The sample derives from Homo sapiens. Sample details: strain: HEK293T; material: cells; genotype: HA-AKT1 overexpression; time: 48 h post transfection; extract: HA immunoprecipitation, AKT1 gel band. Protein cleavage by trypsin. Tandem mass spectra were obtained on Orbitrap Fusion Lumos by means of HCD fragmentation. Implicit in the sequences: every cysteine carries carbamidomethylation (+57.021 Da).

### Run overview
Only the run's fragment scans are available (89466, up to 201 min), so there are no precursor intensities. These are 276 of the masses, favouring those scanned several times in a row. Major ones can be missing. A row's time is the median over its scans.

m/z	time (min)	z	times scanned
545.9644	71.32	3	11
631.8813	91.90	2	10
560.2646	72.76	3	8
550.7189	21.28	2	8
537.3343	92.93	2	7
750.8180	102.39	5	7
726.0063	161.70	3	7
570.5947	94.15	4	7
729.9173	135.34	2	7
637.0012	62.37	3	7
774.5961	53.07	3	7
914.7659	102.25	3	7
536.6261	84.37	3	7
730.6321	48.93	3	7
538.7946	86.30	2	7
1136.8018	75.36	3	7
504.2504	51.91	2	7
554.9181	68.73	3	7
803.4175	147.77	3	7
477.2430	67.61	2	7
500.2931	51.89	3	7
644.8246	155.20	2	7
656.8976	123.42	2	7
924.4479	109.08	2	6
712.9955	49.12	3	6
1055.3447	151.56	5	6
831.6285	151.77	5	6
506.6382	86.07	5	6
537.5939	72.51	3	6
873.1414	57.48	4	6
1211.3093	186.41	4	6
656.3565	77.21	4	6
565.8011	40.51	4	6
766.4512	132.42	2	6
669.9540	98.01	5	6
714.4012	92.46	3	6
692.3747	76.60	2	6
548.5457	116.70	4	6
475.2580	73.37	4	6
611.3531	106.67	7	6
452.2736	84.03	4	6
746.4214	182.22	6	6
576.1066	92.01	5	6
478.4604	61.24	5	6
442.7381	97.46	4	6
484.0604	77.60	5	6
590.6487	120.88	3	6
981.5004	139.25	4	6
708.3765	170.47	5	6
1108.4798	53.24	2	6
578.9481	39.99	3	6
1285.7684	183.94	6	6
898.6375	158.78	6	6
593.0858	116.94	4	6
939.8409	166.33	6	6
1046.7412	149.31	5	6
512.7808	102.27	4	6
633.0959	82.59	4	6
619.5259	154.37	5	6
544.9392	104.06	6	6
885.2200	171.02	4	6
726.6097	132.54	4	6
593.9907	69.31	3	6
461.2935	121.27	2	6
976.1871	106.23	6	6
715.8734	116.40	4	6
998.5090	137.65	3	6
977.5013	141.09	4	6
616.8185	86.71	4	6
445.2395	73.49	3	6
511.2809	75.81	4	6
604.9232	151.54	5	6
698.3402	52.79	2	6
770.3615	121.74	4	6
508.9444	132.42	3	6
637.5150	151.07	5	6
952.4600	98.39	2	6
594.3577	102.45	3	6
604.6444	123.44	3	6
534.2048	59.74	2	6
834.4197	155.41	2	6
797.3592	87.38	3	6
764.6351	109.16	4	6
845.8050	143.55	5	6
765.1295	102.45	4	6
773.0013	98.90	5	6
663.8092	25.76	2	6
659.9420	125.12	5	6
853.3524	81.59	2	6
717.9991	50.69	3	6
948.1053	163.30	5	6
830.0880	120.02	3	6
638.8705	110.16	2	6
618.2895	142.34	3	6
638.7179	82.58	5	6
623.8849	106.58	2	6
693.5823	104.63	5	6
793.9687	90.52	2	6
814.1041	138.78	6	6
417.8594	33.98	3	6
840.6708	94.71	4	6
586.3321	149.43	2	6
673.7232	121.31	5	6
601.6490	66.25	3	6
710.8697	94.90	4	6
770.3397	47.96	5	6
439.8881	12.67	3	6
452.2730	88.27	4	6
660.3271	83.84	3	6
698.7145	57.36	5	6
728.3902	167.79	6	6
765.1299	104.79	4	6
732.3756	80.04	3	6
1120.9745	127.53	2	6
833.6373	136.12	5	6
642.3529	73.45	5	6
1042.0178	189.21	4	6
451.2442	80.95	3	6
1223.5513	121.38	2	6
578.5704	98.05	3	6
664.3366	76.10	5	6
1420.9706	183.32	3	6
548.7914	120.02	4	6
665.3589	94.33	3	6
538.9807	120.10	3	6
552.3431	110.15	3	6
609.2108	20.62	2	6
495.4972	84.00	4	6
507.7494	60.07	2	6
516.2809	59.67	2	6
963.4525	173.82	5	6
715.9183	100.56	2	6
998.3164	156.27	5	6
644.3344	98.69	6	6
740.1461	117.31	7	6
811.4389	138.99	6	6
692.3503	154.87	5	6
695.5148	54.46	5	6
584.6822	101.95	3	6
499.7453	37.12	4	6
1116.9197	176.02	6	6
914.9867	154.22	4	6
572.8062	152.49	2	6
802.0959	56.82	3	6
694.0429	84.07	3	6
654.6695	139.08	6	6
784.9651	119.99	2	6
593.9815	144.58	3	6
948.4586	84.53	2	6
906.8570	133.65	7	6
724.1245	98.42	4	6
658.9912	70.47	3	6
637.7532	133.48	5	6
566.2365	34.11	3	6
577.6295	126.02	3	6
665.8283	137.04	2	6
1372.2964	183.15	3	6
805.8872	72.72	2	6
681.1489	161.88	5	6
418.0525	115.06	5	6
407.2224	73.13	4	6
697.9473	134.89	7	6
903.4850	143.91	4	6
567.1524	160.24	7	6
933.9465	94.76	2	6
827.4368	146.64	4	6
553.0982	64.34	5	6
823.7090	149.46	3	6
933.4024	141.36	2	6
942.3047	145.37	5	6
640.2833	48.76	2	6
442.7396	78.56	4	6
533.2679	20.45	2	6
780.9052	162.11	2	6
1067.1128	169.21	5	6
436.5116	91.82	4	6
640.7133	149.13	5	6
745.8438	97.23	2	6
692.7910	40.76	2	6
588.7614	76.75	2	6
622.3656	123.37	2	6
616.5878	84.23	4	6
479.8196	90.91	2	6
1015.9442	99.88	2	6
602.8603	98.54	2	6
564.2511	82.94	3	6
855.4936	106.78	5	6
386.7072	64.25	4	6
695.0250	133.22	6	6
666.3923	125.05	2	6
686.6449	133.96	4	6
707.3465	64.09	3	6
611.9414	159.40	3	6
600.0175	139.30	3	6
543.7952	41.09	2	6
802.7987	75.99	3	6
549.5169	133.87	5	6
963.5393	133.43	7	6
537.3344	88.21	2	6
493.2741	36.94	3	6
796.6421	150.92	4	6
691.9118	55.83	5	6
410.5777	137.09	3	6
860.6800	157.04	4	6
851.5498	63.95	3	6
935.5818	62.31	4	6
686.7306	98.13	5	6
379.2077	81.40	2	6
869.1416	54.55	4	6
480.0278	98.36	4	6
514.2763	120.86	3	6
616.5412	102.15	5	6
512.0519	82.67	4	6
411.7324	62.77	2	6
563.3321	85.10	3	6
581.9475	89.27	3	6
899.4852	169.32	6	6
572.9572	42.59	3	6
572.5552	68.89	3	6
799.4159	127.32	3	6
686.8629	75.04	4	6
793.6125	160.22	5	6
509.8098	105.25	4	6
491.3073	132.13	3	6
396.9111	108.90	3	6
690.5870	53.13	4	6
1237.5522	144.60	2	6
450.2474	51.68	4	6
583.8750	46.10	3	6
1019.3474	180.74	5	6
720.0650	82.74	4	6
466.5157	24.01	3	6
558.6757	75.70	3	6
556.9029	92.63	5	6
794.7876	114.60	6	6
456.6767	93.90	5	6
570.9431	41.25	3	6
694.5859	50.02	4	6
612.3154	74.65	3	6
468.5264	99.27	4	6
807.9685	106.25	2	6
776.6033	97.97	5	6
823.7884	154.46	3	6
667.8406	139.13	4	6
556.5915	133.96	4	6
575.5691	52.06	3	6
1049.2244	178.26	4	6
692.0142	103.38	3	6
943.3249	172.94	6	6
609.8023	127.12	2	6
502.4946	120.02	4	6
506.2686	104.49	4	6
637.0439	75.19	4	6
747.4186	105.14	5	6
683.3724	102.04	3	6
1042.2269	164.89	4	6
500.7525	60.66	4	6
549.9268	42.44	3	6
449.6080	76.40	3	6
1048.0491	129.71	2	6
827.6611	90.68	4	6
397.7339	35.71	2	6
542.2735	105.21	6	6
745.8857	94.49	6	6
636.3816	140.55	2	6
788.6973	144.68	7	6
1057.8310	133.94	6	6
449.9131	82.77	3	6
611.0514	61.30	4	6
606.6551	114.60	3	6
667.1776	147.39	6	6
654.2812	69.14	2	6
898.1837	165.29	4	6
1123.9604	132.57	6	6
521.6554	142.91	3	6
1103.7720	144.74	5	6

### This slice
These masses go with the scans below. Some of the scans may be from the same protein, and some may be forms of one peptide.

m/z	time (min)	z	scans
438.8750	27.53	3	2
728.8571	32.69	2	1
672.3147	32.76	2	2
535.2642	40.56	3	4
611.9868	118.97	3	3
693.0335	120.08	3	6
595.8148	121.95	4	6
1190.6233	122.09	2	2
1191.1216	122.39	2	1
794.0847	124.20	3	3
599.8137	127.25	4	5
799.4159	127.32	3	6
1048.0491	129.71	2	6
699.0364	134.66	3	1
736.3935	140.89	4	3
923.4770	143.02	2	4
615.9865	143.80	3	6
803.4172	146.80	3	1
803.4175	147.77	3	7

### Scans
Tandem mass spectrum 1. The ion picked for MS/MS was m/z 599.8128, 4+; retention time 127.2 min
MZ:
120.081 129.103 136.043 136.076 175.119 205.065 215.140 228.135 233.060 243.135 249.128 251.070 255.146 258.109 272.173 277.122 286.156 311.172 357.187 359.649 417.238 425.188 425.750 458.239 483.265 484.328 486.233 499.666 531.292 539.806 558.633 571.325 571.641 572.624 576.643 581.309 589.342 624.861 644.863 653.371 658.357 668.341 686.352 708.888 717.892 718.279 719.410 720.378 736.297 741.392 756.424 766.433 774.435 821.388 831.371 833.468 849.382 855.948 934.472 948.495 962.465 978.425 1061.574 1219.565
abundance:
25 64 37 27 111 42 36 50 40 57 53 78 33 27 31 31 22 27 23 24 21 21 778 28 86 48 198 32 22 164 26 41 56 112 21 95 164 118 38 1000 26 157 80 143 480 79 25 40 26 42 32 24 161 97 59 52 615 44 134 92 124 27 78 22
Matched peaks: 136.08 is immonium Y, 175.12 is y1, 215.14 is internal EI-CO, 228.14 is internal GAV, 233.06 is internal SM[Dioxidation]-H2O, 243.14 is internal EI, 249.13 is internal M[Dioxidation]L-CO, 251.07 is internal SM[Dioxidation], 258.11 is internal EGA, 277.12 is internal M[Dioxidation]L, 286.16 is b2, 357.19 is b3, 417.24 is y7-NH3 2+, 425.75 is y7 2+, 458.24 is a4, 483.27 is y8 2+, 486.23 is b4, 531.29 is y9-NH3 2+, 539.81 is y9 2+, 581.31 is y5, 589.34 is y10 2+, 624.86 is y11 2+, 644.86 is y12-NH3 2+, 653.37 is y12 2+, 658.36 is a6, 668.34 is b6-H2O, 686.35 is b6, 708.89 is y13-H2O 2+, 717.89 is y13 2+, 720.38 is y6-NH3, 774.44 is y14 2+, 821.39 is a7, 831.37 is b7-H2O, 833.47 is y7-NH3, 849.38 is b7, 855.95 is y15 2+, 934.47 is a8, 948.50 is y8-NH3, 962.47 is b8, 1061.57 is y9-NH3, 1219.57 is b11
Call: ERAEISM[Dioxidation]LEGAVLDIRYGVSR (prob. 0.90)
Protein: Glutathione S-transferase class-mu 26 kDa isozyme (P08515, Schistosoma japonicum)

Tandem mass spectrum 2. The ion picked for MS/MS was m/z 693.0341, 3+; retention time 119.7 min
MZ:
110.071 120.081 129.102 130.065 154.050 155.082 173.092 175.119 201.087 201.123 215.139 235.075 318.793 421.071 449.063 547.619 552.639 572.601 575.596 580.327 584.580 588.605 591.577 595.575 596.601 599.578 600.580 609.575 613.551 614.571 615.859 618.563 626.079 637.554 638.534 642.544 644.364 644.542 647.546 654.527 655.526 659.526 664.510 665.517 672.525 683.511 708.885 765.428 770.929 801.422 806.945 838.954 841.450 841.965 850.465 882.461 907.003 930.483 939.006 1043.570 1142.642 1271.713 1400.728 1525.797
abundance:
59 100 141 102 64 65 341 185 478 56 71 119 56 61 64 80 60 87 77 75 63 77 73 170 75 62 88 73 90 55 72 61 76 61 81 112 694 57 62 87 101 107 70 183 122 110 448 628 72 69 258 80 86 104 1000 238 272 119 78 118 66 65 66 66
Matched peaks: 173.09 is a2, 175.12 is y1, 201.09 is b2, 580.33 is y10 2+, 615.86 is y11 2+, 644.36 is y12 2+, 708.89 is y13 2+, 765.43 is y14 2+, 806.95 is y15-CH4SO 2+, 838.95 is y15 2+, 850.47 is y16-CH4SO 2+, 882.46 is y16 2+, 907.00 is y17-CH4SO 2+, 930.48 is y8-NH3, 939.01 is y17 2+, 1043.57 is y9-NH3, 1142.64 is y10-NH3
Call: AEISM[Oxidation]LEGAVLD[Dehydrated]IRYGVSR (prob. 0.65); alternatively AEISM[Oxidation]LEGAVLDIRYGVS[Dehydrated]R (prob. 0.15)
Protein: Glutathione S-transferase class-mu 26 kDa isozyme (P08515, Schistosoma japonicum), if the peptide is right

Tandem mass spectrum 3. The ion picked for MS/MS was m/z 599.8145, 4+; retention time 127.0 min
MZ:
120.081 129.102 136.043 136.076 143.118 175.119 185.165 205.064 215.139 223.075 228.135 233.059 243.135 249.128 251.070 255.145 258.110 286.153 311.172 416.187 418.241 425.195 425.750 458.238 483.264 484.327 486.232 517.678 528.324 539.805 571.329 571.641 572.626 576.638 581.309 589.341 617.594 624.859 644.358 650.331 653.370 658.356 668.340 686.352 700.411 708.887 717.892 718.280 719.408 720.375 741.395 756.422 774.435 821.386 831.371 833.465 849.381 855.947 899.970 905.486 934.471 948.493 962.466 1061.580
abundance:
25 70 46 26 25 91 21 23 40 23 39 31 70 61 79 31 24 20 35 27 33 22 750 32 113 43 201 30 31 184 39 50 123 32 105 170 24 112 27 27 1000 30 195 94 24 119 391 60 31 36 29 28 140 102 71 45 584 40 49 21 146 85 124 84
The same precursor as scan 1 and at about the same time. Recurring here: scan 1's y8 2+, y9 2+, y10 2+, y11 2+, y12 2+, y13 2+, y14 2+ and y15 2+.
Matched peaks: 136.08 is immonium Y, 175.12 is y1, 215.14 is internal EI-CO, 223.08 is internal SM[Dioxidation]-CO, 228.14 is internal GAV, 233.06 is internal SM[Dioxidation]-H2O, 243.14 is internal EI, 251.07 is internal SM[Dioxidation], 258.11 is internal EGA, 286.15 is b2, 416.19 is b7-H2O 2+, 418.24 is y4, 425.20 is b7 2+, 425.75 is y7 2+, 458.24 is a4, 483.26 is y8 2+, 486.23 is b4, 539.81 is y9 2+, 581.31 is y5, 589.34 is y10 2+, 624.86 is y11 2+, 653.37 is y12 2+, 658.36 is a6, 668.34 is b6-H2O, 686.35 is b6, 708.89 is y13-H2O 2+, 717.89 is y13 2+, 720.38 is y6-NH3, 774.44 is y14 2+, 821.39 is a7, 831.37 is b7-H2O, 833.47 is y7-NH3, 849.38 is b7, 855.95 is y15 2+, 934.47 is a8, 948.49 is y8-NH3, 962.47 is b8, 1061.58 is y9-NH3
Call: ERAEISM[Dioxidation]LEGAVLDIRYGVSR (prob. 0.90)
Protein: Glutathione S-transferase class-mu 26 kDa isozyme (P08515, Schistosoma japonicum)

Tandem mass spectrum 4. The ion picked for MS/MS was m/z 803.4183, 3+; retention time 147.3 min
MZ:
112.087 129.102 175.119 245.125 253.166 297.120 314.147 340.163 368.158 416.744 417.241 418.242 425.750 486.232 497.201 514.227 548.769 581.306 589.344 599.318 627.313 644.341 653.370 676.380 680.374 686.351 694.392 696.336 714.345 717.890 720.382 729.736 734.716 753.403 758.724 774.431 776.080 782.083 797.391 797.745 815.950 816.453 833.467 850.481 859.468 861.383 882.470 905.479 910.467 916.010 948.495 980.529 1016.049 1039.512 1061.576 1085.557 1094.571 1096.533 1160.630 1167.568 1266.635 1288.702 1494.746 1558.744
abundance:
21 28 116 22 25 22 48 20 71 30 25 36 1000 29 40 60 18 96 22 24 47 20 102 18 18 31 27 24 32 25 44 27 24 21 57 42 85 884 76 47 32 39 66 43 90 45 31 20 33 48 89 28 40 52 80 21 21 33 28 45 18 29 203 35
Relative to scan 3, the neutral mass is about 12.00 Da heavier. Recurring here: that scan's y1, y4, y5, y7 2+, y10 2+, y12 2+, y13 2+ and y14 2+. Moved by the same mass: that scan's b7 to 861.38.
Matched peaks: 112.09 is immonium R-NH3, 175.12 is y1, 245.13 is y2-NH3, 297.12 is b2-NH3, 314.15 is b2, 368.16 is b3-NH3, 416.74 is y7-H2O 2+, 417.24 is y7-NH3 2+, 418.24 is y4, 425.75 is y7 2+, 486.23 is a4, 497.20 is b4-NH3, 514.23 is b4, 581.31 is y5, 589.34 is y10 2+, 599.32 is a5, 627.31 is b5, 653.37 is y12 2+, 686.35 is a6, 696.34 is b6-H2O, 714.35 is b6, 717.89 is y13 2+, 720.38 is y6-NH3, 774.43 is y14 2+, 782.08 is precursor-CH4SO 3+, 797.75 is precursor-NH3 3+, 833.47 is y7-NH3, 861.38 is b7, 882.47 is y16-H2O 2+, 910.47 is b8-CH4SO, 948.50 is y8-NH3, 1039.51 is b9-CH4SO, 1061.58 is y9-NH3, 1096.53 is b10-CH4SO, 1167.57 is b11-CH4SO, 1266.64 is b12-CH4SO, 1288.70 is y12-NH3, 1494.75 is b14-CH4SO, 1558.74 is b14
Call: [Formyl]-ERAEISM[Oxidation]LEGAVLDIRYGVSR (prob. 0.90)
Protein: Glutathione S-transferase class-mu 26 kDa isozyme (P08515, Schistosoma japonicum)

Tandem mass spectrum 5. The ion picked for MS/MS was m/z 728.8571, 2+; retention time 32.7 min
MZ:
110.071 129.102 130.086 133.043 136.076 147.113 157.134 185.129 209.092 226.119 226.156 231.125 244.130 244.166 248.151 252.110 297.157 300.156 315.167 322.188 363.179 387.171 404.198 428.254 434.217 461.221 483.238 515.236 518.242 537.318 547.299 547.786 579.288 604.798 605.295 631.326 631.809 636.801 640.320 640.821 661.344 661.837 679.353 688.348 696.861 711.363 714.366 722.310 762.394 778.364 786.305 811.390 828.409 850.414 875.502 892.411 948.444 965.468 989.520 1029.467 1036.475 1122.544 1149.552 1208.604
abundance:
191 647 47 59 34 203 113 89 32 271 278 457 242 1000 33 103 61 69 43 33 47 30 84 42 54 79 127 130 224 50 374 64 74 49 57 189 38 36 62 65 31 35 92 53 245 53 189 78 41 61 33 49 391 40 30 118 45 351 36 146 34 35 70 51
Matched peaks: 110.07 is immonium H, 129.10 is y1-H2O, 130.09 is y1-NH3, 133.04 is immonium C(cam), 147.11 is y1, 157.13 is a2, 185.13 is b2, 226.16 is y2-H2O, 244.13 is internal DK, 244.17 is y2, 252.11 is internal HN, 300.16 is b3, 315.17 is internal ADK, 387.17 is y3-NH3, 404.20 is y3, 428.25 is b4, 461.22 is y4, 483.24 is y9-CH4SO 2+, 515.24 is y9 2+, 518.24 is y5, 547.30 is b5-H2O, 579.29 is y10 2+, 604.80 is y11-CH4SO 2+, 605.30 is y11-CH4SO 2+ isotope, 631.33 is y6, 636.80 is y11 2+, 661.34 is b6-H2O, 679.35 is b6, 696.86 is precursor-CH4SO 2+, 714.37 is y7-CH4SO, 762.39 is b7-CH4SO, 778.36 is y7, 828.41 is y8-CH4SO, 892.41 is y8, 965.47 is y9-CH4SO, 989.52 is b10-CH4SO, 1029.47 is y9, 1149.55 is b11-CH4SO
Call: IADKHNM[Oxidation]LGGCPK (prob. 0.99)
Protein: Glutathione S-transferase class-mu 26 kDa isozyme (P08515, Schistosoma japonicum)

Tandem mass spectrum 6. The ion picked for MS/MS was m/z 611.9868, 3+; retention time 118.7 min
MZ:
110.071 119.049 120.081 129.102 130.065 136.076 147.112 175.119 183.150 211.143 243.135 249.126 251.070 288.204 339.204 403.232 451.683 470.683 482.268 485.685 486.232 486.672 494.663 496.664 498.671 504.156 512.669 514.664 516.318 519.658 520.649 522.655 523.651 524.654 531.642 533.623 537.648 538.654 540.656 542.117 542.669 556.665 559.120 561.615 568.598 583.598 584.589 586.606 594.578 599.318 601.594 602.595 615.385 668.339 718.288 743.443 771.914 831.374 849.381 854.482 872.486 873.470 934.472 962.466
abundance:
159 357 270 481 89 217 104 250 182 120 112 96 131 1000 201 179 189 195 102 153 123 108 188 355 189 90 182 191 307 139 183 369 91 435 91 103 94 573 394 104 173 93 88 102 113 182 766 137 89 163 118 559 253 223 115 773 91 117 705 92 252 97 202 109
Relative to scan 1, this peptide measures about 562.28 Da lighter. The peaks in common include that scan's b4, b7, b8 and y1.
Matched peaks: 175.12 is y1, 288.20 is y2, 403.23 is y3, 486.23 is b4, 516.32 is y4, 599.32 is b5, 615.39 is y5, 668.34 is b6-H2O, 743.44 is y7, 831.37 is b7-H2O, 849.38 is b7, 854.48 is y8-H2O, 872.49 is y8, 934.47 is a8, 962.47 is b8
Call: ERAEISM[Dioxidation]LEGAVLDIR (prob. 0.90)
Protein: Glutathione S-transferase class-mu 26 kDa isozyme (P08515, Schistosoma japonicum)

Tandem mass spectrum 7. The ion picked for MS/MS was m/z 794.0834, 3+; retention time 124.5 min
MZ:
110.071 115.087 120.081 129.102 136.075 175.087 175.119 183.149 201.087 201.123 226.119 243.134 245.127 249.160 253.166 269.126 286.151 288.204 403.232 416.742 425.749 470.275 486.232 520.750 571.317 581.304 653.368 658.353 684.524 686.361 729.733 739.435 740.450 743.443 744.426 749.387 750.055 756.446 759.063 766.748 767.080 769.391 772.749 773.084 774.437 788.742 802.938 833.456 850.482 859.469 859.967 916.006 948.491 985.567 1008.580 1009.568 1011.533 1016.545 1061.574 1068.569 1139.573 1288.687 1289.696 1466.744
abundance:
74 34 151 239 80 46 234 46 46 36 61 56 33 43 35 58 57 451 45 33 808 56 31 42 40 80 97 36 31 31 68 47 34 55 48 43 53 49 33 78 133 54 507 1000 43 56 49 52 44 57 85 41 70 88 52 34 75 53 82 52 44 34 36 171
Compared with scan 4, the neutral mass is about 28.00 Da lighter. Recurring here: scan 4's y1, y5, y7 2+, y12 2+ and y14 2+. Shifted by that mass: scan 4's b4 to 486.23.
Matched peaks: 136.08 is immonium Y, 175.12 is y1, 245.13 is y2-NH3, 269.13 is b2-NH3, 286.15 is b2, 416.74 is y7-H2O 2+, 425.75 is y7 2+, 470.28 is internal RAEI, 486.23 is b4, 581.30 is y5, 653.37 is y12 2+, 772.75 is precursor-CH4SO 3+, 773.08 is precursor-CH4SO 3+ isotope, 774.44 is y14 2+, 833.46 is y7-NH3, 850.48 is y7, 948.49 is y8-NH3, 1061.57 is y9-NH3, 1139.57 is b11-CH4SO, 1466.74 is b14-CH4SO
Call: ERAEISM[Oxidation]LEGAVLDIRYGVSR (prob. 0.90)
Protein: Glutathione S-transferase class-mu 26 kDa isozyme (P08515, Schistosoma japonicum)

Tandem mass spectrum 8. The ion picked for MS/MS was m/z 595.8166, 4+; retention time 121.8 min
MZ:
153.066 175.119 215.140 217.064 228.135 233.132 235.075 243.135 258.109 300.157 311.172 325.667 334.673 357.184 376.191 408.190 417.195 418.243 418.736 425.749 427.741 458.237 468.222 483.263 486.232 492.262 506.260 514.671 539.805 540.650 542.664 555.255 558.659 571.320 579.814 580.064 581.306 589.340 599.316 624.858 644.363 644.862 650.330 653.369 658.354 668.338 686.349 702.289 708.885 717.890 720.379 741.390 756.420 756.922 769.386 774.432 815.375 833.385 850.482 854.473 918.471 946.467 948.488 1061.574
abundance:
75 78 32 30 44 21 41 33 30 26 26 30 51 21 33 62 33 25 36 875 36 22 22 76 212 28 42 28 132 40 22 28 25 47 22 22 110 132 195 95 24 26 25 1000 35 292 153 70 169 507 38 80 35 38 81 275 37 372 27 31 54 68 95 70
Same neutral mass as scan 7, in a different charge state, but 3 min earlier. Recurring here: that scan's b4, y1, y5, y7 2+, y12 2+ and y14 2+.
Matched peaks: 175.12 is y1, 215.14 is internal EI-CO, 217.06 is internal SM[Oxidation]-H2O, 228.14 is internal GAV, 235.08 is internal SM[Oxidation], 243.14 is internal EI, 258.11 is internal EGA, 300.16 is internal LEG, 334.67 is b6-H2O 2+, 408.19 is b7-H2O 2+, 417.20 is b7 2+, 418.24 is y4, 425.75 is y7 2+, 458.24 is a4, 468.22 is b4-H2O, 483.26 is y8 2+, 486.23 is b4, 539.81 is y9 2+, 571.32 is a5, 579.81 is precursor-CH4SO 4+, 580.06 is precursor-CH4SO 4+ isotope, 581.31 is y5, 589.34 is y10 2+, 599.32 is b5, 624.86 is y11 2+, 644.36 is y12-H2O 2+, 644.86 is y12-NH3 2+, 653.37 is y12 2+, 658.35 is a6, 668.34 is b6-H2O, 686.35 is b6, 708.89 is y13-H2O 2+, 717.89 is y13 2+, 720.38 is y6-NH3, 769.39 is b7-CH4SO, 774.43 is y14 2+, 815.38 is b7-H2O, 833.39 is b7, 918.47 is a8, 946.47 is b8, 948.49 is y8-NH3, 1061.57 is y9-NH3
Call: ERAEISM[Oxidation]LEGAVLDIRYGVSR (prob. 0.99)
Protein: Glutathione S-transferase class-mu 26 kDa isozyme (P08515, Schistosoma japonicum)

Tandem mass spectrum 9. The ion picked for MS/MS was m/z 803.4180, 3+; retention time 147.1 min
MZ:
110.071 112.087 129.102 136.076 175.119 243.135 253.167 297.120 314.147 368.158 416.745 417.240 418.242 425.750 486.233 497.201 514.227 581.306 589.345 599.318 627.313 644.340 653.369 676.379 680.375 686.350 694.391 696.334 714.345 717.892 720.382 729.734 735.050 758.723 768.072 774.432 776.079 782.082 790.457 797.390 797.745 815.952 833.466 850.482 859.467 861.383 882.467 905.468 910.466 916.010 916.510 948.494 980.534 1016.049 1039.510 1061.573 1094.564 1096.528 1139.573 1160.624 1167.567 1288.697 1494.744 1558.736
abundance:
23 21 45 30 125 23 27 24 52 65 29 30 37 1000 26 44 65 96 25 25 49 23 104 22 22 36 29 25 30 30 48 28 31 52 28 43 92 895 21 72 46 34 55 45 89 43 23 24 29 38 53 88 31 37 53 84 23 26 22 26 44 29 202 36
The same precursor as scan 4 and at about the same time. Shared peaks include scan 4's y1, y4, y5, y7 2+, y10 2+, y12 2+, y13 2+ and y14 2+.
Matched peaks: 112.09 is immonium R-NH3, 136.08 is immonium Y, 175.12 is y1, 243.14 is internal EI, 297.12 is b2-NH3, 314.15 is b2, 368.16 is b3-NH3, 416.75 is y7-H2O 2+, 417.24 is y7-NH3 2+, 418.24 is y4, 425.75 is y7 2+, 486.23 is a4, 497.20 is b4-NH3, 514.23 is b4, 581.31 is y5, 589.35 is y10 2+, 599.32 is a5, 627.31 is b5, 653.37 is y12 2+, 686.35 is a6, 696.33 is b6-H2O, 714.35 is b6, 717.89 is y13 2+, 720.38 is y6-NH3, 774.43 is y14 2+, 782.08 is precursor-CH4SO 3+, 797.75 is precursor-NH3 3+, 833.47 is y7-NH3, 861.38 is b7, 882.47 is y16-H2O 2+, 905.47 is b16-H2O 2+, 910.47 is b8-CH4SO, 948.49 is y8-NH3, 1039.51 is b9-CH4SO, 1061.57 is y9-NH3, 1096.53 is b10-CH4SO, 1167.57 is b11-CH4SO, 1288.70 is y12-NH3, 1494.74 is b14-CH4SO, 1558.74 is b14
Call: [Formyl]-ERAEISM[Oxidation]LEGAVLDIRYGVSR (prob. 0.90)
Protein: Glutathione S-transferase class-mu 26 kDa isozyme (P08515, Schistosoma japonicum)

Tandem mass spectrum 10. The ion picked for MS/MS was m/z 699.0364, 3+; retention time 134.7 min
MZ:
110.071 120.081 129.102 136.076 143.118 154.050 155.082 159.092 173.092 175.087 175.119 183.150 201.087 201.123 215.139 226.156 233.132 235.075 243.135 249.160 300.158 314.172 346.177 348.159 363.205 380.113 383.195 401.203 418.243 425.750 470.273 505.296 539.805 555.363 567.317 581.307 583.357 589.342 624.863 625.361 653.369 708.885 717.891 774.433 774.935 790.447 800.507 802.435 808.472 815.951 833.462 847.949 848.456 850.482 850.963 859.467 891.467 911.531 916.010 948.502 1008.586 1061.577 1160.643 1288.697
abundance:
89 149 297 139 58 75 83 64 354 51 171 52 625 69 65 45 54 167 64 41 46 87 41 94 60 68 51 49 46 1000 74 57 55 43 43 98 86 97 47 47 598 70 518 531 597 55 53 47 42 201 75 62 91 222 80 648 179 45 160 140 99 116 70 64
Compared with scan 7, the neutral mass is about 285.14 Da lighter. Shared peaks include that scan's y1, y5, y7 2+, y12 2+ and y14 2+. Shifted by that mass: scan 7's b4 to 201.09 (b2 here).
Matched peaks: 136.08 is immonium Y, 173.09 is a2, 175.12 is y1, 201.09 is b2, 201.12 is internal IS, 215.14 is internal EI-CO, 235.08 is internal SM[Oxidation], 243.14 is internal EI, 300.16 is internal LEG, 314.17 is b3, 348.16 is internal ISM[Oxidation], 383.20 is b4-H2O, 401.20 is b4, 418.24 is y4, 425.75 is y7 2+, 539.81 is y9 2+, 581.31 is y5, 589.34 is y10 2+, 624.86 is y11 2+, 625.36 is y11 2+ isotope, 653.37 is y12 2+, 708.89 is y13-H2O 2+, 717.89 is y13 2+, 774.43 is y14 2+, 774.94 is y14 2+ isotope, 815.95 is y15-CH4SO 2+, 833.46 is y7-NH3, 847.95 is y15 2+, 848.46 is y15 2+ isotope, 859.47 is y16-CH4SO 2+, 891.47 is y16 2+, 948.50 is y8-NH3, 1061.58 is y9-NH3, 1160.64 is y10-NH3, 1288.70 is y12-NH3
Call: AEISM[Oxidation]LEGAVLDIRYGVSR (prob. 0.99)
Protein: Glutathione S-transferase class-mu 26 kDa isozyme (P08515, Schistosoma japonicum)

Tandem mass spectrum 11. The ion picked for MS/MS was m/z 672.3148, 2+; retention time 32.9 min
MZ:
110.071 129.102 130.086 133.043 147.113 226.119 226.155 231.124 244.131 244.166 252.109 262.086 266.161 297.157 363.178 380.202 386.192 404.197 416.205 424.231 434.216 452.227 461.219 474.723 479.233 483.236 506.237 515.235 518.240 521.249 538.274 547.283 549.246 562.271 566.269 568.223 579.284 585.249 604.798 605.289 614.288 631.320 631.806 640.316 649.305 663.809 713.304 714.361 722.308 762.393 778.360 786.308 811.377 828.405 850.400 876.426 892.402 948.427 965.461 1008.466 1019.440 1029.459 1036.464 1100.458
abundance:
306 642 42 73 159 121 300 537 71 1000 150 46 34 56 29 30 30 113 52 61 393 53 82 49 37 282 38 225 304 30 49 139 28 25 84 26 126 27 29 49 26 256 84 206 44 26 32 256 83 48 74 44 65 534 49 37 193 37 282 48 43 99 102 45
Against scan 5, this peptide measures about 113.08 Da lighter. Recurring here: that scan's y4, y5, y6, y7, y8, y9, y9 2+ and y10 2+. Shifted by that mass: that scan's b6 to 566.27 (b5 here).
Matched peaks: 110.07 is immonium H, 129.10 is y1-H2O, 130.09 is y1-NH3, 133.04 is immonium C(cam), 147.11 is y1, 226.16 is y2-H2O, 244.13 is internal DK, 244.17 is y2, 252.11 is internal HN, 262.09 is internal NM[Oxidation], 266.16 is internal KH, 297.16 is b3-H2O, 380.20 is internal KHN, 404.20 is y3, 424.23 is a4, 434.22 is b4-H2O, 452.23 is b4, 461.22 is y4, 483.24 is y9-CH4SO 2+, 515.24 is y9 2+, 518.24 is y5, 538.27 is a5, 547.28 is y10-CH4SO 2+, 549.25 is b5-NH3, 566.27 is b5, 579.28 is y10 2+, 631.32 is y6, 640.32 is precursor-CH4SO 2+, 649.31 is b6-CH4SO, 713.30 is b6, 714.36 is y7-CH4SO, 762.39 is b7-CH4SO, 778.36 is y7, 828.41 is y8-CH4SO, 892.40 is y8, 965.46 is y9-CH4SO, 1029.46 is y9, 1036.46 is b10-CH4SO, 1100.46 is b10
Call: ADKHNM[Oxidation]LGGCPK (prob. 0.99)
Protein: Glutathione S-transferase class-mu 26 kDa isozyme (P08515, Schistosoma japonicum)

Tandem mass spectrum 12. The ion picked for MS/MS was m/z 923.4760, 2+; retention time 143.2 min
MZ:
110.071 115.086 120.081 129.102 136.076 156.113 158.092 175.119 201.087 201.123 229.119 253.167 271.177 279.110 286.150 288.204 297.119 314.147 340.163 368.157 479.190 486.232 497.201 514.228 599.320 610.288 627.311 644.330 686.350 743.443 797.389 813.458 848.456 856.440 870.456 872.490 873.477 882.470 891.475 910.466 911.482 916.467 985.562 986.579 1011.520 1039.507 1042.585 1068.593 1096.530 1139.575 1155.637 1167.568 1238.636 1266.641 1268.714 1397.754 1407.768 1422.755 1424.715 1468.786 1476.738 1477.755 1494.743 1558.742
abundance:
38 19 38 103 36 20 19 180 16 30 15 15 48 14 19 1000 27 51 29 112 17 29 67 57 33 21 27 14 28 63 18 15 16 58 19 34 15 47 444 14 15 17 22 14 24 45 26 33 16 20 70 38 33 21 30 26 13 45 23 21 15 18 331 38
Compared with scan 9, this peptide measures about 562.29 Da lighter. The peaks in common include scan 9's b2, b4, b5, b14 and y1.
Matched peaks: 158.09 is y1-NH3, 175.12 is y1, 201.09 is internal AE, 201.12 is internal IS, 229.12 is internal LD, 271.18 is y2-NH3, 286.15 is a2, 288.20 is y2, 297.12 is b2-NH3, 314.15 is b2, 368.16 is b3-NH3, 486.23 is a4, 497.20 is b4-NH3, 514.23 is b4, 599.32 is a5, 610.29 is b5-NH3, 627.31 is b5, 743.44 is y7, 872.49 is y8, 891.48 is precursor-CH4SO 2+, 910.47 is b8-CH4SO, 985.56 is y9, 1039.51 is b9-CH4SO, 1096.53 is b10-CH4SO, 1155.64 is y11-CH4SO, 1167.57 is b11-CH4SO, 1266.64 is b12-CH4SO, 1494.74 is b14-CH4SO, 1558.74 is b14
Call: [Formyl]-ERAEISM[Oxidation]LEGAVLDIR (prob. 0.90)
Protein: Glutathione S-transferase class-mu 26 kDa isozyme (P08515, Schistosoma japonicum)

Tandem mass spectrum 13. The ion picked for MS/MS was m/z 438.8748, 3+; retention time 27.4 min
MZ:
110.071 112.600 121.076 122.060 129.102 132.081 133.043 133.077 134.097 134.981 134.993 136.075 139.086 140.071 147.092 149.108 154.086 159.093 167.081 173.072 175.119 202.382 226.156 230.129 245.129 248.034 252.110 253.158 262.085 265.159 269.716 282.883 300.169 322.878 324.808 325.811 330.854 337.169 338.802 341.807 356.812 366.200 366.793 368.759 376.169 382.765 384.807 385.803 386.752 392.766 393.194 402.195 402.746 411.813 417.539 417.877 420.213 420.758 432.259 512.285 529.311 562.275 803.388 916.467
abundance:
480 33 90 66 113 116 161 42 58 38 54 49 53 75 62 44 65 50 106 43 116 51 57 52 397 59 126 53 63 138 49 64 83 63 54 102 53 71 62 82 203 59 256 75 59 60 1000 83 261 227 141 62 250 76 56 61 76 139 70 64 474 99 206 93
Matched peaks: 110.07 is immonium H, 133.04 is immonium C(cam), 175.12 is y1, 252.11 is b2, 265.16 is y4 2+, 393.19 is y7-H2O 2+, 402.20 is y7 2+, 417.54 is precursor-CH4SO 3+, 432.26 is y3, 512.29 is y4-NH3, 529.31 is y4, 562.28 is b6-CH4SO, 803.39 is y7, 916.47 is y8
Call: HNM[Oxidation]LGGCPKER (prob. 0.99)
Protein: Glutathione S-transferase class-mu 26 kDa isozyme (P08515, Schistosoma japonicum)

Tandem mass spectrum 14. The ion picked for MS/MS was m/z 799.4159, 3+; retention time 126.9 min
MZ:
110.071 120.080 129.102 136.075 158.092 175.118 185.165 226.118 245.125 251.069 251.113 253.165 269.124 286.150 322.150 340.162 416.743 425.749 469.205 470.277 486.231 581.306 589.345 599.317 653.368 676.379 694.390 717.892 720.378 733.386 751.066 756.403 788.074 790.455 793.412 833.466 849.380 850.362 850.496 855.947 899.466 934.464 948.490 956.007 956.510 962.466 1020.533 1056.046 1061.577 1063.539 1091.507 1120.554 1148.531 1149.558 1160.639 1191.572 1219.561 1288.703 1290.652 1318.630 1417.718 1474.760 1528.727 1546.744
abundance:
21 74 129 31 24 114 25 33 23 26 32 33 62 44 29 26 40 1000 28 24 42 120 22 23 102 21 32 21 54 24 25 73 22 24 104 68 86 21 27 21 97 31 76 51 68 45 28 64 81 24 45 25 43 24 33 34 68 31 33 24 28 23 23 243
Same neutral mass as scan 3, in a different charge state and at about the same time. The peaks in common include that scan's b8, y1, y5, y7 2+, y10 2+, y12 2+, y13 2+ and y15 2+.
Matched peaks: 136.08 is immonium Y, 158.09 is y1-NH3, 175.12 is y1, 245.13 is y2-NH3, 251.07 is internal SM[Dioxidation], 269.12 is b2-NH3, 286.15 is b2, 340.16 is b3-NH3, 416.74 is y7-H2O 2+, 425.75 is y7 2+, 469.21 is b4-NH3, 470.28 is internal RAEI, 486.23 is b4, 581.31 is y5, 589.35 is y10 2+, 599.32 is b5, 653.37 is y12 2+, 717.89 is y13 2+, 720.38 is y6-NH3, 756.40 is y20 3+, 793.41 is precursor-H2O 3+, 833.47 is y7-NH3, 849.38 is b7, 850.50 is y7, 855.95 is y15 2+, 899.47 is y16 2+, 934.46 is a8, 948.49 is y8-NH3, 956.01 is y17 2+, 956.51 is y17 2+ isotope, 962.47 is b8, 1020.53 is y18 2+, 1056.05 is y19 2+, 1061.58 is y9-NH3, 1091.51 is b9, 1148.53 is b10, 1160.64 is y10-NH3, 1191.57 is a11, 1219.56 is b11, 1288.70 is y12-NH3, 1318.63 is b12, 1528.73 is b14-H2O, 1546.74 is b14
Call: ERAEISM[Dioxidation]LEGAVLDIRYGVSR (prob. 0.90)
Protein: Glutathione S-transferase class-mu 26 kDa isozyme (P08515, Schistosoma japonicum)

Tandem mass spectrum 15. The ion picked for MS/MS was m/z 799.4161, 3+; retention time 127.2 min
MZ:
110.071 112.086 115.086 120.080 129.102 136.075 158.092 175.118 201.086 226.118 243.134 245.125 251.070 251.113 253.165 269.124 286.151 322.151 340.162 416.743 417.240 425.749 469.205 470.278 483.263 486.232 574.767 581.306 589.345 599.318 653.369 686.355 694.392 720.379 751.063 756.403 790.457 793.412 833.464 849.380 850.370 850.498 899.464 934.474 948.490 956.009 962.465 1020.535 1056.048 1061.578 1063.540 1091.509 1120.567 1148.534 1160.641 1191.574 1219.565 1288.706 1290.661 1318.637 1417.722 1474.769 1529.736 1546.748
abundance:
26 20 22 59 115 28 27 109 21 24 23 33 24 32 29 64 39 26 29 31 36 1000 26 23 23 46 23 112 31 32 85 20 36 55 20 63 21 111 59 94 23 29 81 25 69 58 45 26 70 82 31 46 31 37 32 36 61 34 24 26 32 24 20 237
The same precursor as scan 14 and at about the same time. The peaks in common include that scan's y7 2+, y10 2+, y12 2+, y16 2+, y17 2+, y18 2+, y19 2+ and y20 3+.
Matched peaks: 112.09 is immonium R-NH3, 136.08 is immonium Y, 158.09 is y1-NH3, 175.12 is y1, 201.09 is internal AE, 243.13 is internal EI, 245.13 is y2-NH3, 251.07 is internal SM[Dioxidation], 269.12 is b2-NH3, 286.15 is b2, 340.16 is b3-NH3, 416.74 is y7-H2O 2+, 417.24 is y7-NH3 2+, 425.75 is y7 2+, 469.21 is b4-NH3, 483.26 is y8 2+, 486.23 is b4, 574.77 is b10 2+, 581.31 is y5, 589.35 is y10 2+, 599.32 is b5, 653.37 is y12 2+, 686.36 is b6, 720.38 is y6-NH3, 756.40 is y20 3+, 793.41 is precursor-H2O 3+, 833.46 is y7-NH3, 849.38 is b7, 850.50 is y7, 899.46 is y16 2+, 934.47 is a8, 948.49 is y8-NH3, 956.01 is y17 2+, 962.47 is b8, 1020.54 is y18 2+, 1056.05 is y19 2+, 1061.58 is y9-NH3, 1091.51 is b9, 1148.53 is b10, 1160.64 is y10-NH3, 1191.57 is a11, 1219.57 is b11, 1288.71 is y12-NH3, 1318.64 is b12, 1529.74 is b14-NH3, 1546.75 is b14
Call: ERAEISM[Dioxidation]LEGAVLDIRYGVSR (prob. 0.90)
Protein: Glutathione S-transferase class-mu 26 kDa isozyme (P08515, Schistosoma japonicum)

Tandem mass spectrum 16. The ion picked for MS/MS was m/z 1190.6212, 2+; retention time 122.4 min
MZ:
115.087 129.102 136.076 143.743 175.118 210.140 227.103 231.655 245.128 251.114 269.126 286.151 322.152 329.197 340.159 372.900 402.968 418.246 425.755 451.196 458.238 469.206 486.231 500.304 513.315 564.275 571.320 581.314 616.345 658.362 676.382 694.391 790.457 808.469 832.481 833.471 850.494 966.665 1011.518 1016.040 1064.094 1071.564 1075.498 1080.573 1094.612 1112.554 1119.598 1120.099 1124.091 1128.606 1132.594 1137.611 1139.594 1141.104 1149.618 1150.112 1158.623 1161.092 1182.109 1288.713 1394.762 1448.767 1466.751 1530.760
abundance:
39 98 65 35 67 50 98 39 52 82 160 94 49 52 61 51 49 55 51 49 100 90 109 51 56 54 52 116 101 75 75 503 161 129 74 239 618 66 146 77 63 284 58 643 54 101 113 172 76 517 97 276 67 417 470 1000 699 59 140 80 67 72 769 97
The same neutral mass as scan 7, in a different charge state, but 2 min earlier. The peaks in common include that scan's b2, b4, y1, y5 and y7.
Matched peaks: 136.08 is immonium Y, 175.12 is y1, 245.13 is y2-NH3, 269.13 is b2-NH3, 286.15 is b2, 329.20 is a3, 340.16 is b3-NH3, 418.25 is y4, 458.24 is a4, 469.21 is b4-NH3, 486.23 is b4, 564.28 is y5-NH3, 581.31 is y5, 616.35 is y11-NH3 2+, 832.48 is y7-H2O, 833.47 is y7-NH3, 850.49 is y7, 1011.52 is b9-CH4SO, 1075.50 is b9, 1158.62 is precursor-CH4SO 2+, 1182.11 is precursor-NH3 2+, 1288.71 is y12-NH3, 1466.75 is b14-CH4SO, 1530.76 is b14
Call: ERAEISM[Oxidation]LEGAVLDIRYGVSR (prob. 0.90)
Protein: Glutathione S-transferase class-mu 26 kDa isozyme (P08515, Schistosoma japonicum)

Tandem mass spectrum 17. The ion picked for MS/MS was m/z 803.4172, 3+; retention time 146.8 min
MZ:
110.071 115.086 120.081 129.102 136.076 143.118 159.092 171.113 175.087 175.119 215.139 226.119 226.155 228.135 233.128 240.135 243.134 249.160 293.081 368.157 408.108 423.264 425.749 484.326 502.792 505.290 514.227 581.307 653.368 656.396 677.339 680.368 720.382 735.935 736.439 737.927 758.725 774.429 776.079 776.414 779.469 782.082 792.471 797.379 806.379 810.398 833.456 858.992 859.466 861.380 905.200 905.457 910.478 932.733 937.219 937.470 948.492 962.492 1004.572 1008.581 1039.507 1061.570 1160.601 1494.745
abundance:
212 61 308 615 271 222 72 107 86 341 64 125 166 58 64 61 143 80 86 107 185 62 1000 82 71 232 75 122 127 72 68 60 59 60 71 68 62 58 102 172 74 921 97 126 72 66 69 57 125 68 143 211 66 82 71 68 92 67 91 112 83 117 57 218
Matched peaks: 136.08 is immonium Y, 175.12 is y1, 228.14 is internal GAV, 368.16 is b3-NH3, 425.75 is y7 2+, 514.23 is b4, 581.31 is y5, 653.37 is y12 2+, 720.38 is y6-NH3, 774.43 is y14 2+, 782.08 is precursor-CH4SO 3+, 797.38 is b7-CH4SO, 833.46 is y7-NH3, 861.38 is b7, 905.46 is b16-H2O 2+, 948.49 is y8-NH3, 1039.51 is b9-CH4SO, 1061.57 is y9-NH3, 1494.75 is b14-CH4SO
Call: [Formyl]-ERAEISM[Oxidation]LEGAVLDIRYGVSR (prob. 0.30)
Protein: Glutathione S-transferase class-mu 26 kDa isozyme (P08515, Schistosoma japonicum), if the peptide is right

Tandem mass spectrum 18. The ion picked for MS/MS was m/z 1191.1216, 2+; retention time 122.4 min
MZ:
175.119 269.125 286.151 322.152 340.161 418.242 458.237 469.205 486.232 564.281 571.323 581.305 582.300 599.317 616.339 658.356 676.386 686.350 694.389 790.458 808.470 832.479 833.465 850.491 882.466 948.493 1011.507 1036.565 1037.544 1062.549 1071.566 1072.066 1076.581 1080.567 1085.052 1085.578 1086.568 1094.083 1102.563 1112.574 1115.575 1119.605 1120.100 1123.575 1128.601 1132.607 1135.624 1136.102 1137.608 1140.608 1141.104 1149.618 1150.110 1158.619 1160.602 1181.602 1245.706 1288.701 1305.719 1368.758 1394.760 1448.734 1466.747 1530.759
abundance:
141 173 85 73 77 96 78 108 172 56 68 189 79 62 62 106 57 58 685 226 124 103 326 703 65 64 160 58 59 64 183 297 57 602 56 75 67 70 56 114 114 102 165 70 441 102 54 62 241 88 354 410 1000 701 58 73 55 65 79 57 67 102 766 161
Matched peaks: 175.12 is y1, 269.13 is b2-NH3, 286.15 is b2, 340.16 is b3-NH3, 418.24 is y4, 458.24 is a4, 469.21 is b4-NH3, 486.23 is b4, 564.28 is y5-NH3, 571.32 is a5, 581.31 is y5, 599.32 is b5, 616.34 is y11-NH3 2+, 658.36 is a6, 686.35 is b6, 832.48 is y7-H2O, 833.47 is y7-NH3, 850.49 is y7, 882.47 is y16-H2O 2+, 948.49 is y8-NH3, 1011.51 is b9-CH4SO, 1158.62 is precursor-CH4SO 2+, 1288.70 is y12-NH3, 1305.72 is y12, 1466.75 is b14-CH4SO, 1530.76 is b14
Call: ERAEISM[Oxidation]LEGAVLDIRYGVSR picked at isotope +1 (prob. 0.90)
Protein: Glutathione S-transferase class-mu 26 kDa isozyme (P08515, Schistosoma japonicum)

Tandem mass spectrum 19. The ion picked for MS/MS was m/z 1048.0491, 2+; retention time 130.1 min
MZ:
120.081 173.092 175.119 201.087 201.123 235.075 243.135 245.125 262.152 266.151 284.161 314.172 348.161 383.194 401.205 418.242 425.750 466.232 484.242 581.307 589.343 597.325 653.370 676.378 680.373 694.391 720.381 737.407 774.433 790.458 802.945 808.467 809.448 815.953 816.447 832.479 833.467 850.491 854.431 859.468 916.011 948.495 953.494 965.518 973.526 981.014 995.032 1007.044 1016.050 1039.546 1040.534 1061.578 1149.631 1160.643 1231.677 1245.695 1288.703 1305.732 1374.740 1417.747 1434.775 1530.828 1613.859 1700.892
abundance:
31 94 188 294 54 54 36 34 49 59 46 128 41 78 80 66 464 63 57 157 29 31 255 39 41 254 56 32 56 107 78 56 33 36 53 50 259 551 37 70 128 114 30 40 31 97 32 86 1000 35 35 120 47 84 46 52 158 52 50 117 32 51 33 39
Same neutral mass as scan 10, in a different charge state, but 5 min earlier. Shared peaks include that scan's b3, b4, y1, y4, y5, y10 2+, y12 2+ and y14 2+.
Matched peaks: 173.09 is a2, 175.12 is y1, 201.09 is b2, 201.12 is internal IS, 235.08 is internal SM[Oxidation], 243.14 is internal EI, 245.13 is y2-NH3, 262.15 is y2, 314.17 is b3, 348.16 is internal ISM[Oxidation], 383.19 is b4-H2O, 401.21 is b4, 418.24 is y4, 484.24 is b5-CH4SO, 581.31 is y5, 589.34 is y10 2+, 597.33 is b6-CH4SO, 653.37 is y12 2+, 720.38 is y6-NH3, 737.41 is y6, 774.43 is y14 2+, 832.48 is y7-H2O, 833.47 is y7-NH3, 850.49 is y7, 854.43 is b9-CH4SO, 948.50 is y8-NH3, 953.49 is b10-CH4SO, 965.52 is y8, 1016.05 is precursor-CH4SO 2+, 1039.55 is precursor-NH3 2+, 1061.58 is y9-NH3, 1160.64 is y10-NH3, 1231.68 is y11-NH3, 1288.70 is y12-NH3, 1305.73 is y12, 1417.75 is y13-NH3, 1434.78 is y13, 1530.83 is y14-NH3, 1613.86 is b15-CH4SO
Call: AEISM[Oxidation]LEGAVLDIRYGVSR (prob. 0.99)
Protein: Glutathione S-transferase class-mu 26 kDa isozyme (P08515, Schistosoma japonicum)

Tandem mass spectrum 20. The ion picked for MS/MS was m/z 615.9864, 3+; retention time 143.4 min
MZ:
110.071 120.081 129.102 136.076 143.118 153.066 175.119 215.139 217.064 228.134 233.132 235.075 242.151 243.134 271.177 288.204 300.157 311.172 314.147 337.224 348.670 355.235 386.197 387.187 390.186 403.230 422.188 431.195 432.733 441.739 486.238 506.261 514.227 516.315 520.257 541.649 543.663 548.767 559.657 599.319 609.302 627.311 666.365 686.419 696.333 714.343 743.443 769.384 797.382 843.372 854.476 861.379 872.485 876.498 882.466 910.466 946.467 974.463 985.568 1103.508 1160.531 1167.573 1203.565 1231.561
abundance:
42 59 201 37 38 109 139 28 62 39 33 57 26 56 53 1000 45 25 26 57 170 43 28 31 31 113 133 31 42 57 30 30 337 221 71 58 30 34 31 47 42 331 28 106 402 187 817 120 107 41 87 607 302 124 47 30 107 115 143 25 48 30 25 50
The same neutral mass as scan 12, in a different charge state and at about the same time. Recurring here: scan 12's b2, b4, b5, y1, y2, y7, y8 and y9.
Matched peaks: 175.12 is y1, 215.14 is internal EI-CO, 217.06 is internal SM[Oxidation]-H2O, 228.13 is internal GAV, 235.08 is internal SM[Oxidation], 243.13 is internal EI, 271.18 is y2-NH3, 288.20 is y2, 300.16 is internal LEG, 314.15 is b2, 348.67 is b6-H2O 2+, 403.23 is y3, 422.19 is b7-H2O 2+, 431.20 is b7 2+, 514.23 is b4, 516.32 is y4, 599.32 is a5, 609.30 is b5-H2O, 627.31 is b5, 686.42 is y6, 696.33 is b6-H2O, 714.34 is b6, 743.44 is y7, 797.38 is b7-CH4SO, 843.37 is b7-H2O, 854.48 is y8-H2O, 861.38 is b7, 872.49 is y8, 910.47 is b8-CH4SO, 946.47 is a8, 974.46 is b8, 985.57 is y9, 1103.51 is b9, 1160.53 is b10, 1167.57 is b11-CH4SO, 1203.57 is a11, 1231.56 is b11
Call: [Formyl]-ERAEISM[Oxidation]LEGAVLDIR (prob. 0.85)
Protein: Glutathione S-transferase class-mu 26 kDa isozyme (P08515, Schistosoma japonicum)

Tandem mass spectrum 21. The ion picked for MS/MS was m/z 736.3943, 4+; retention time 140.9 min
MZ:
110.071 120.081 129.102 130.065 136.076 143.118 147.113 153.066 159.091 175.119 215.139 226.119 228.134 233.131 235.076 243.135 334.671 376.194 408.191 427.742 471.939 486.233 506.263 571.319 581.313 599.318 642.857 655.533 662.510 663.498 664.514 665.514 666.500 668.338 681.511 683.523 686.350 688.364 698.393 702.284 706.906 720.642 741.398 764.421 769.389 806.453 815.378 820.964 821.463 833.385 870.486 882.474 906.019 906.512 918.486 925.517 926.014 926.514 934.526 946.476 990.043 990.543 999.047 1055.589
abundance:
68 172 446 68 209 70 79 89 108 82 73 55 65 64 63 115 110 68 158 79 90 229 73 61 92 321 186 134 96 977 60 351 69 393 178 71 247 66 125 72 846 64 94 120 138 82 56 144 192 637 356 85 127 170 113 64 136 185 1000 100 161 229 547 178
Against scan 8, the neutral mass is about 562.31 Da heavier. Recurring here: scan 8's b4, b5, b6, b7 and b8. Shifted by that mass, divided by the ion's charge: that scan's y7 2+ to 706.91 (y12 2+ here), y8 2+ to 764.42 (y13 2+ here), y9 2+ to 820.96 (y14 2+ here), y11 2+ to 906.02 (y16 2+ here), y12 2+ to 934.53 (y17 2+ here).
Matched peaks: 129.10 is y1-H2O, 136.08 is immonium Y, 147.11 is y1, 215.14 is internal EI-CO, 228.13 is internal GAV, 235.08 is internal SM[Oxidation], 243.14 is internal EI, 334.67 is b6-H2O 2+, 408.19 is b7-H2O 2+, 486.23 is b4, 571.32 is a5, 599.32 is b5, 668.34 is b6-H2O, 686.35 is b6, 698.39 is y12-NH3 2+, 706.91 is y12 2+, 764.42 is y13 2+, 769.39 is b7-CH4SO, 806.45 is y7-H2O, 815.38 is b7-H2O, 820.96 is y14 2+, 821.46 is y14 2+ isotope, 833.39 is b7, 882.47 is b8-CH4SO, 906.02 is y16 2+, 906.51 is y8-NH3, 925.52 is y17-H2O 2+, 926.01 is y17-NH3 2+, 926.51 is y17-NH3 2+ isotope, 934.53 is y17 2+, 946.48 is b8, 990.04 is y18-H2O 2+, 990.54 is y18-NH3 2+, 999.05 is y18 2+, 1055.59 is y19 2+
Call: ERAEISM[Oxidation]LEGAVLDIRYGVSRIAYSK (prob. 0.90)
Protein: Glutathione S-transferase class-mu 26 kDa isozyme (P08515, Schistosoma japonicum)

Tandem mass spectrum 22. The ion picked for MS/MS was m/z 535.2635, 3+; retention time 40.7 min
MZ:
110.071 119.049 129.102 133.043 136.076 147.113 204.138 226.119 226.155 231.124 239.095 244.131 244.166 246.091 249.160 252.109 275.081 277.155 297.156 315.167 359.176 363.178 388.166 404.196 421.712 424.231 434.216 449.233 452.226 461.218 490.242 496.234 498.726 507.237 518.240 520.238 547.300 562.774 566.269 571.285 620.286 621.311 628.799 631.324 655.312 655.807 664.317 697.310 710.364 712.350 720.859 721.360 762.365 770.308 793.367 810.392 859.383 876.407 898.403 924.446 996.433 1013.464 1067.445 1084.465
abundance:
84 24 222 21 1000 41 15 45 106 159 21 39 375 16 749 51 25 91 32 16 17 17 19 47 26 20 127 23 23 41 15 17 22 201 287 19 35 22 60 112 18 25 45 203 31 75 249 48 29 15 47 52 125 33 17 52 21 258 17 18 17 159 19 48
Relative to scan 5, the neutral mass is about 147.07 Da heavier. The peaks in common include that scan's y1, y2, y3, y4, y5 and y6.
Matched peaks: 110.07 is immonium H, 129.10 is y1-H2O, 133.04 is immonium C(cam), 136.08 is immonium Y, 147.11 is y1, 226.16 is y2-H2O, 244.13 is internal DK, 244.17 is y2, 246.09 is internal NM, 249.16 is a2, 252.11 is internal HN, 275.08 is internal GGC, 277.16 is b2, 315.17 is internal ADK, 359.18 is internal NML, 388.17 is internal LGGC, 404.20 is y3, 421.71 is b7 2+, 452.23 is internal ADKH, 461.22 is y4, 496.23 is internal HNML, 498.73 is y9-NH3 2+, 507.24 is y9 2+, 518.24 is y5, 562.77 is y10-NH3 2+, 571.29 is y10 2+, 620.29 is y11-NH3 2+, 628.80 is y11 2+, 631.32 is y6, 655.31 is y12-H2O 2+, 655.81 is y12-NH3 2+, 664.32 is y12 2+, 710.36 is b6-H2O, 712.35 is y13-NH3 2+, 720.86 is y13 2+, 721.36 is y13 2+ isotope, 762.37 is y7, 859.38 is y8-NH3, 876.41 is y8, 996.43 is y9-NH3, 1013.46 is y9
Call: YIADKHNMLGGCPK (prob. 0.99)
Protein: Glutathione S-transferase class-mu 26 kDa isozyme (P08515, Schistosoma japonicum)

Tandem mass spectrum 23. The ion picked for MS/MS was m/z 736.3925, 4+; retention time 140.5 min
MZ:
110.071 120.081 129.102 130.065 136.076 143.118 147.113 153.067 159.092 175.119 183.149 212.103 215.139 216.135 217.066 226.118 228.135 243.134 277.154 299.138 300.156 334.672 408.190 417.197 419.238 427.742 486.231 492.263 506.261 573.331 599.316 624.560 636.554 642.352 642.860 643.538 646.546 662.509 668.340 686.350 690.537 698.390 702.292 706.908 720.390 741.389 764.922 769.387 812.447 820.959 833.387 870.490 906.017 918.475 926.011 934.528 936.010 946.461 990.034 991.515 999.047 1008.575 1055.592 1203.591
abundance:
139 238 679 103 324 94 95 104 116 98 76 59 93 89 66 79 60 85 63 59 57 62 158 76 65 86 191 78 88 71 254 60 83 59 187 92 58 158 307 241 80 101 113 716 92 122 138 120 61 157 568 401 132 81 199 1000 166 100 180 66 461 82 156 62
The same precursor as scan 21 and at about the same time. Recurring here: scan 21's b8, y1, y12 2+, y14 2+, y16 2+, y17 2+, y18 2+ and y19 2+.
Matched peaks: 129.10 is y1-H2O, 136.08 is immonium Y, 147.11 is y1, 215.14 is internal EI-CO, 216.14 is y2-H2O, 228.14 is internal GAV, 243.13 is internal EI, 300.16 is internal LEG, 334.67 is b6-H2O 2+, 408.19 is b7-H2O 2+, 417.20 is b7 2+, 486.23 is b4, 599.32 is b5, 668.34 is b6-H2O, 686.35 is b6, 698.39 is y12-NH3 2+, 706.91 is y12 2+, 720.39 is precursor-CH4SO 4+, 769.39 is b7-CH4SO, 812.45 is y14-NH3 2+, 820.96 is y14 2+, 833.39 is b7, 870.49 is y15 2+, 906.02 is y16 2+, 918.48 is a8, 926.01 is y17-NH3 2+, 934.53 is y17 2+, 946.46 is b8, 990.03 is y18-H2O 2+, 999.05 is y18 2+, 1055.59 is y19 2+
Call: ERAEISM[Oxidation]LEGAVLDIRYGVSRIAYSK (prob. 0.90)
Protein: Glutathione S-transferase class-mu 26 kDa isozyme (P08515, Schistosoma japonicum)

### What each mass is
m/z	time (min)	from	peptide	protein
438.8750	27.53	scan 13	HNM[Oxidation]LGGCPKER	Glutathione S-transferase class-mu 26 kDa isozyme (P08515)
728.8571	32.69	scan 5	IADKHNM[Oxidation]LGGCPK	Glutathione S-transferase class-mu 26 kDa isozyme (P08515)
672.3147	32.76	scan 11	ADKHNM[Oxidation]LGGCPK	Glutathione S-transferase class-mu 26 kDa isozyme (P08515)
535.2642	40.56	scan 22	YIADKHNMLGGCPK	Glutathione S-transferase class-mu 26 kDa isozyme (P08515)
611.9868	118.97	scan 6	ERAEISM[Dioxidation]LEGAVLDIR	Glutathione S-transferase class-mu 26 kDa isozyme (P08515)
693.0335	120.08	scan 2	AEISM[Oxidation]LEGAVLD[Dehydrated]IRYGVSR (uncertain)	Glutathione S-transferase class-mu 26 kDa isozyme (P08515), if the peptide is right
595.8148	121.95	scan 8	ERAEISM[Oxidation]LEGAVLDIRYGVSR	Glutathione S-transferase class-mu 26 kDa isozyme (P08515)
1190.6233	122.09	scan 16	ERAEISM[Oxidation]LEGAVLDIRYGVSR	Glutathione S-transferase class-mu 26 kDa isozyme (P08515)
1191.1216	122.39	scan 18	ERAEISM[Oxidation]LEGAVLDIRYGVSR picked at isotope +1	Glutathione S-transferase class-mu 26 kDa isozyme (P08515)
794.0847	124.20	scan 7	ERAEISM[Oxidation]LEGAVLDIRYGVSR	Glutathione S-transferase class-mu 26 kDa isozyme (P08515)
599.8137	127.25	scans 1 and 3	ERAEISM[Dioxidation]LEGAVLDIRYGVSR	Glutathione S-transferase class-mu 26 kDa isozyme (P08515)
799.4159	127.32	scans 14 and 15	ERAEISM[Dioxidation]LEGAVLDIRYGVSR	Glutathione S-transferase class-mu 26 kDa isozyme (P08515)
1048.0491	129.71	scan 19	AEISM[Oxidation]LEGAVLDIRYGVSR	Glutathione S-transferase class-mu 26 kDa isozyme (P08515)
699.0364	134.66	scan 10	AEISM[Oxidation]LEGAVLDIRYGVSR	Glutathione S-transferase class-mu 26 kDa isozyme (P08515)
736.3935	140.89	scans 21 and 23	ERAEISM[Oxidation]LEGAVLDIRYGVSRIAYSK	Glutathione S-transferase class-mu 26 kDa isozyme (P08515)
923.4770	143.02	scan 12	[Formyl]-ERAEISM[Oxidation]LEGAVLDIR	Glutathione S-transferase class-mu 26 kDa isozyme (P08515)
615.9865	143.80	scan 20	[Formyl]-ERAEISM[Oxidation]LEGAVLDIR	Glutathione S-transferase class-mu 26 kDa isozyme (P08515)
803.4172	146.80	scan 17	[Formyl]-ERAEISM[Oxidation]LEGAVLDIRYGVSR (only a guess)	Glutathione S-transferase class-mu 26 kDa isozyme (P08515), if the peptide is right
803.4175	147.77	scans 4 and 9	[Formyl]-ERAEISM[Oxidation]LEGAVLDIRYGVSR	Glutathione S-transferase class-mu 26 kDa isozyme (P08515)

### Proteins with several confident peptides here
- Scans 1, 3, 4, 5, 6, 7, 8, 9, 10, 11, 12, 13, 14, 15, 16, 18, 19, 20, 21, 22 and 23: 8 peptides of Glutathione S-transferase class-mu 26 kDa isozyme (P08515, Schistosoma japonicum). These scans cover residues 74-113 of its 218 residues. Scans 2 and 17 may belong here too.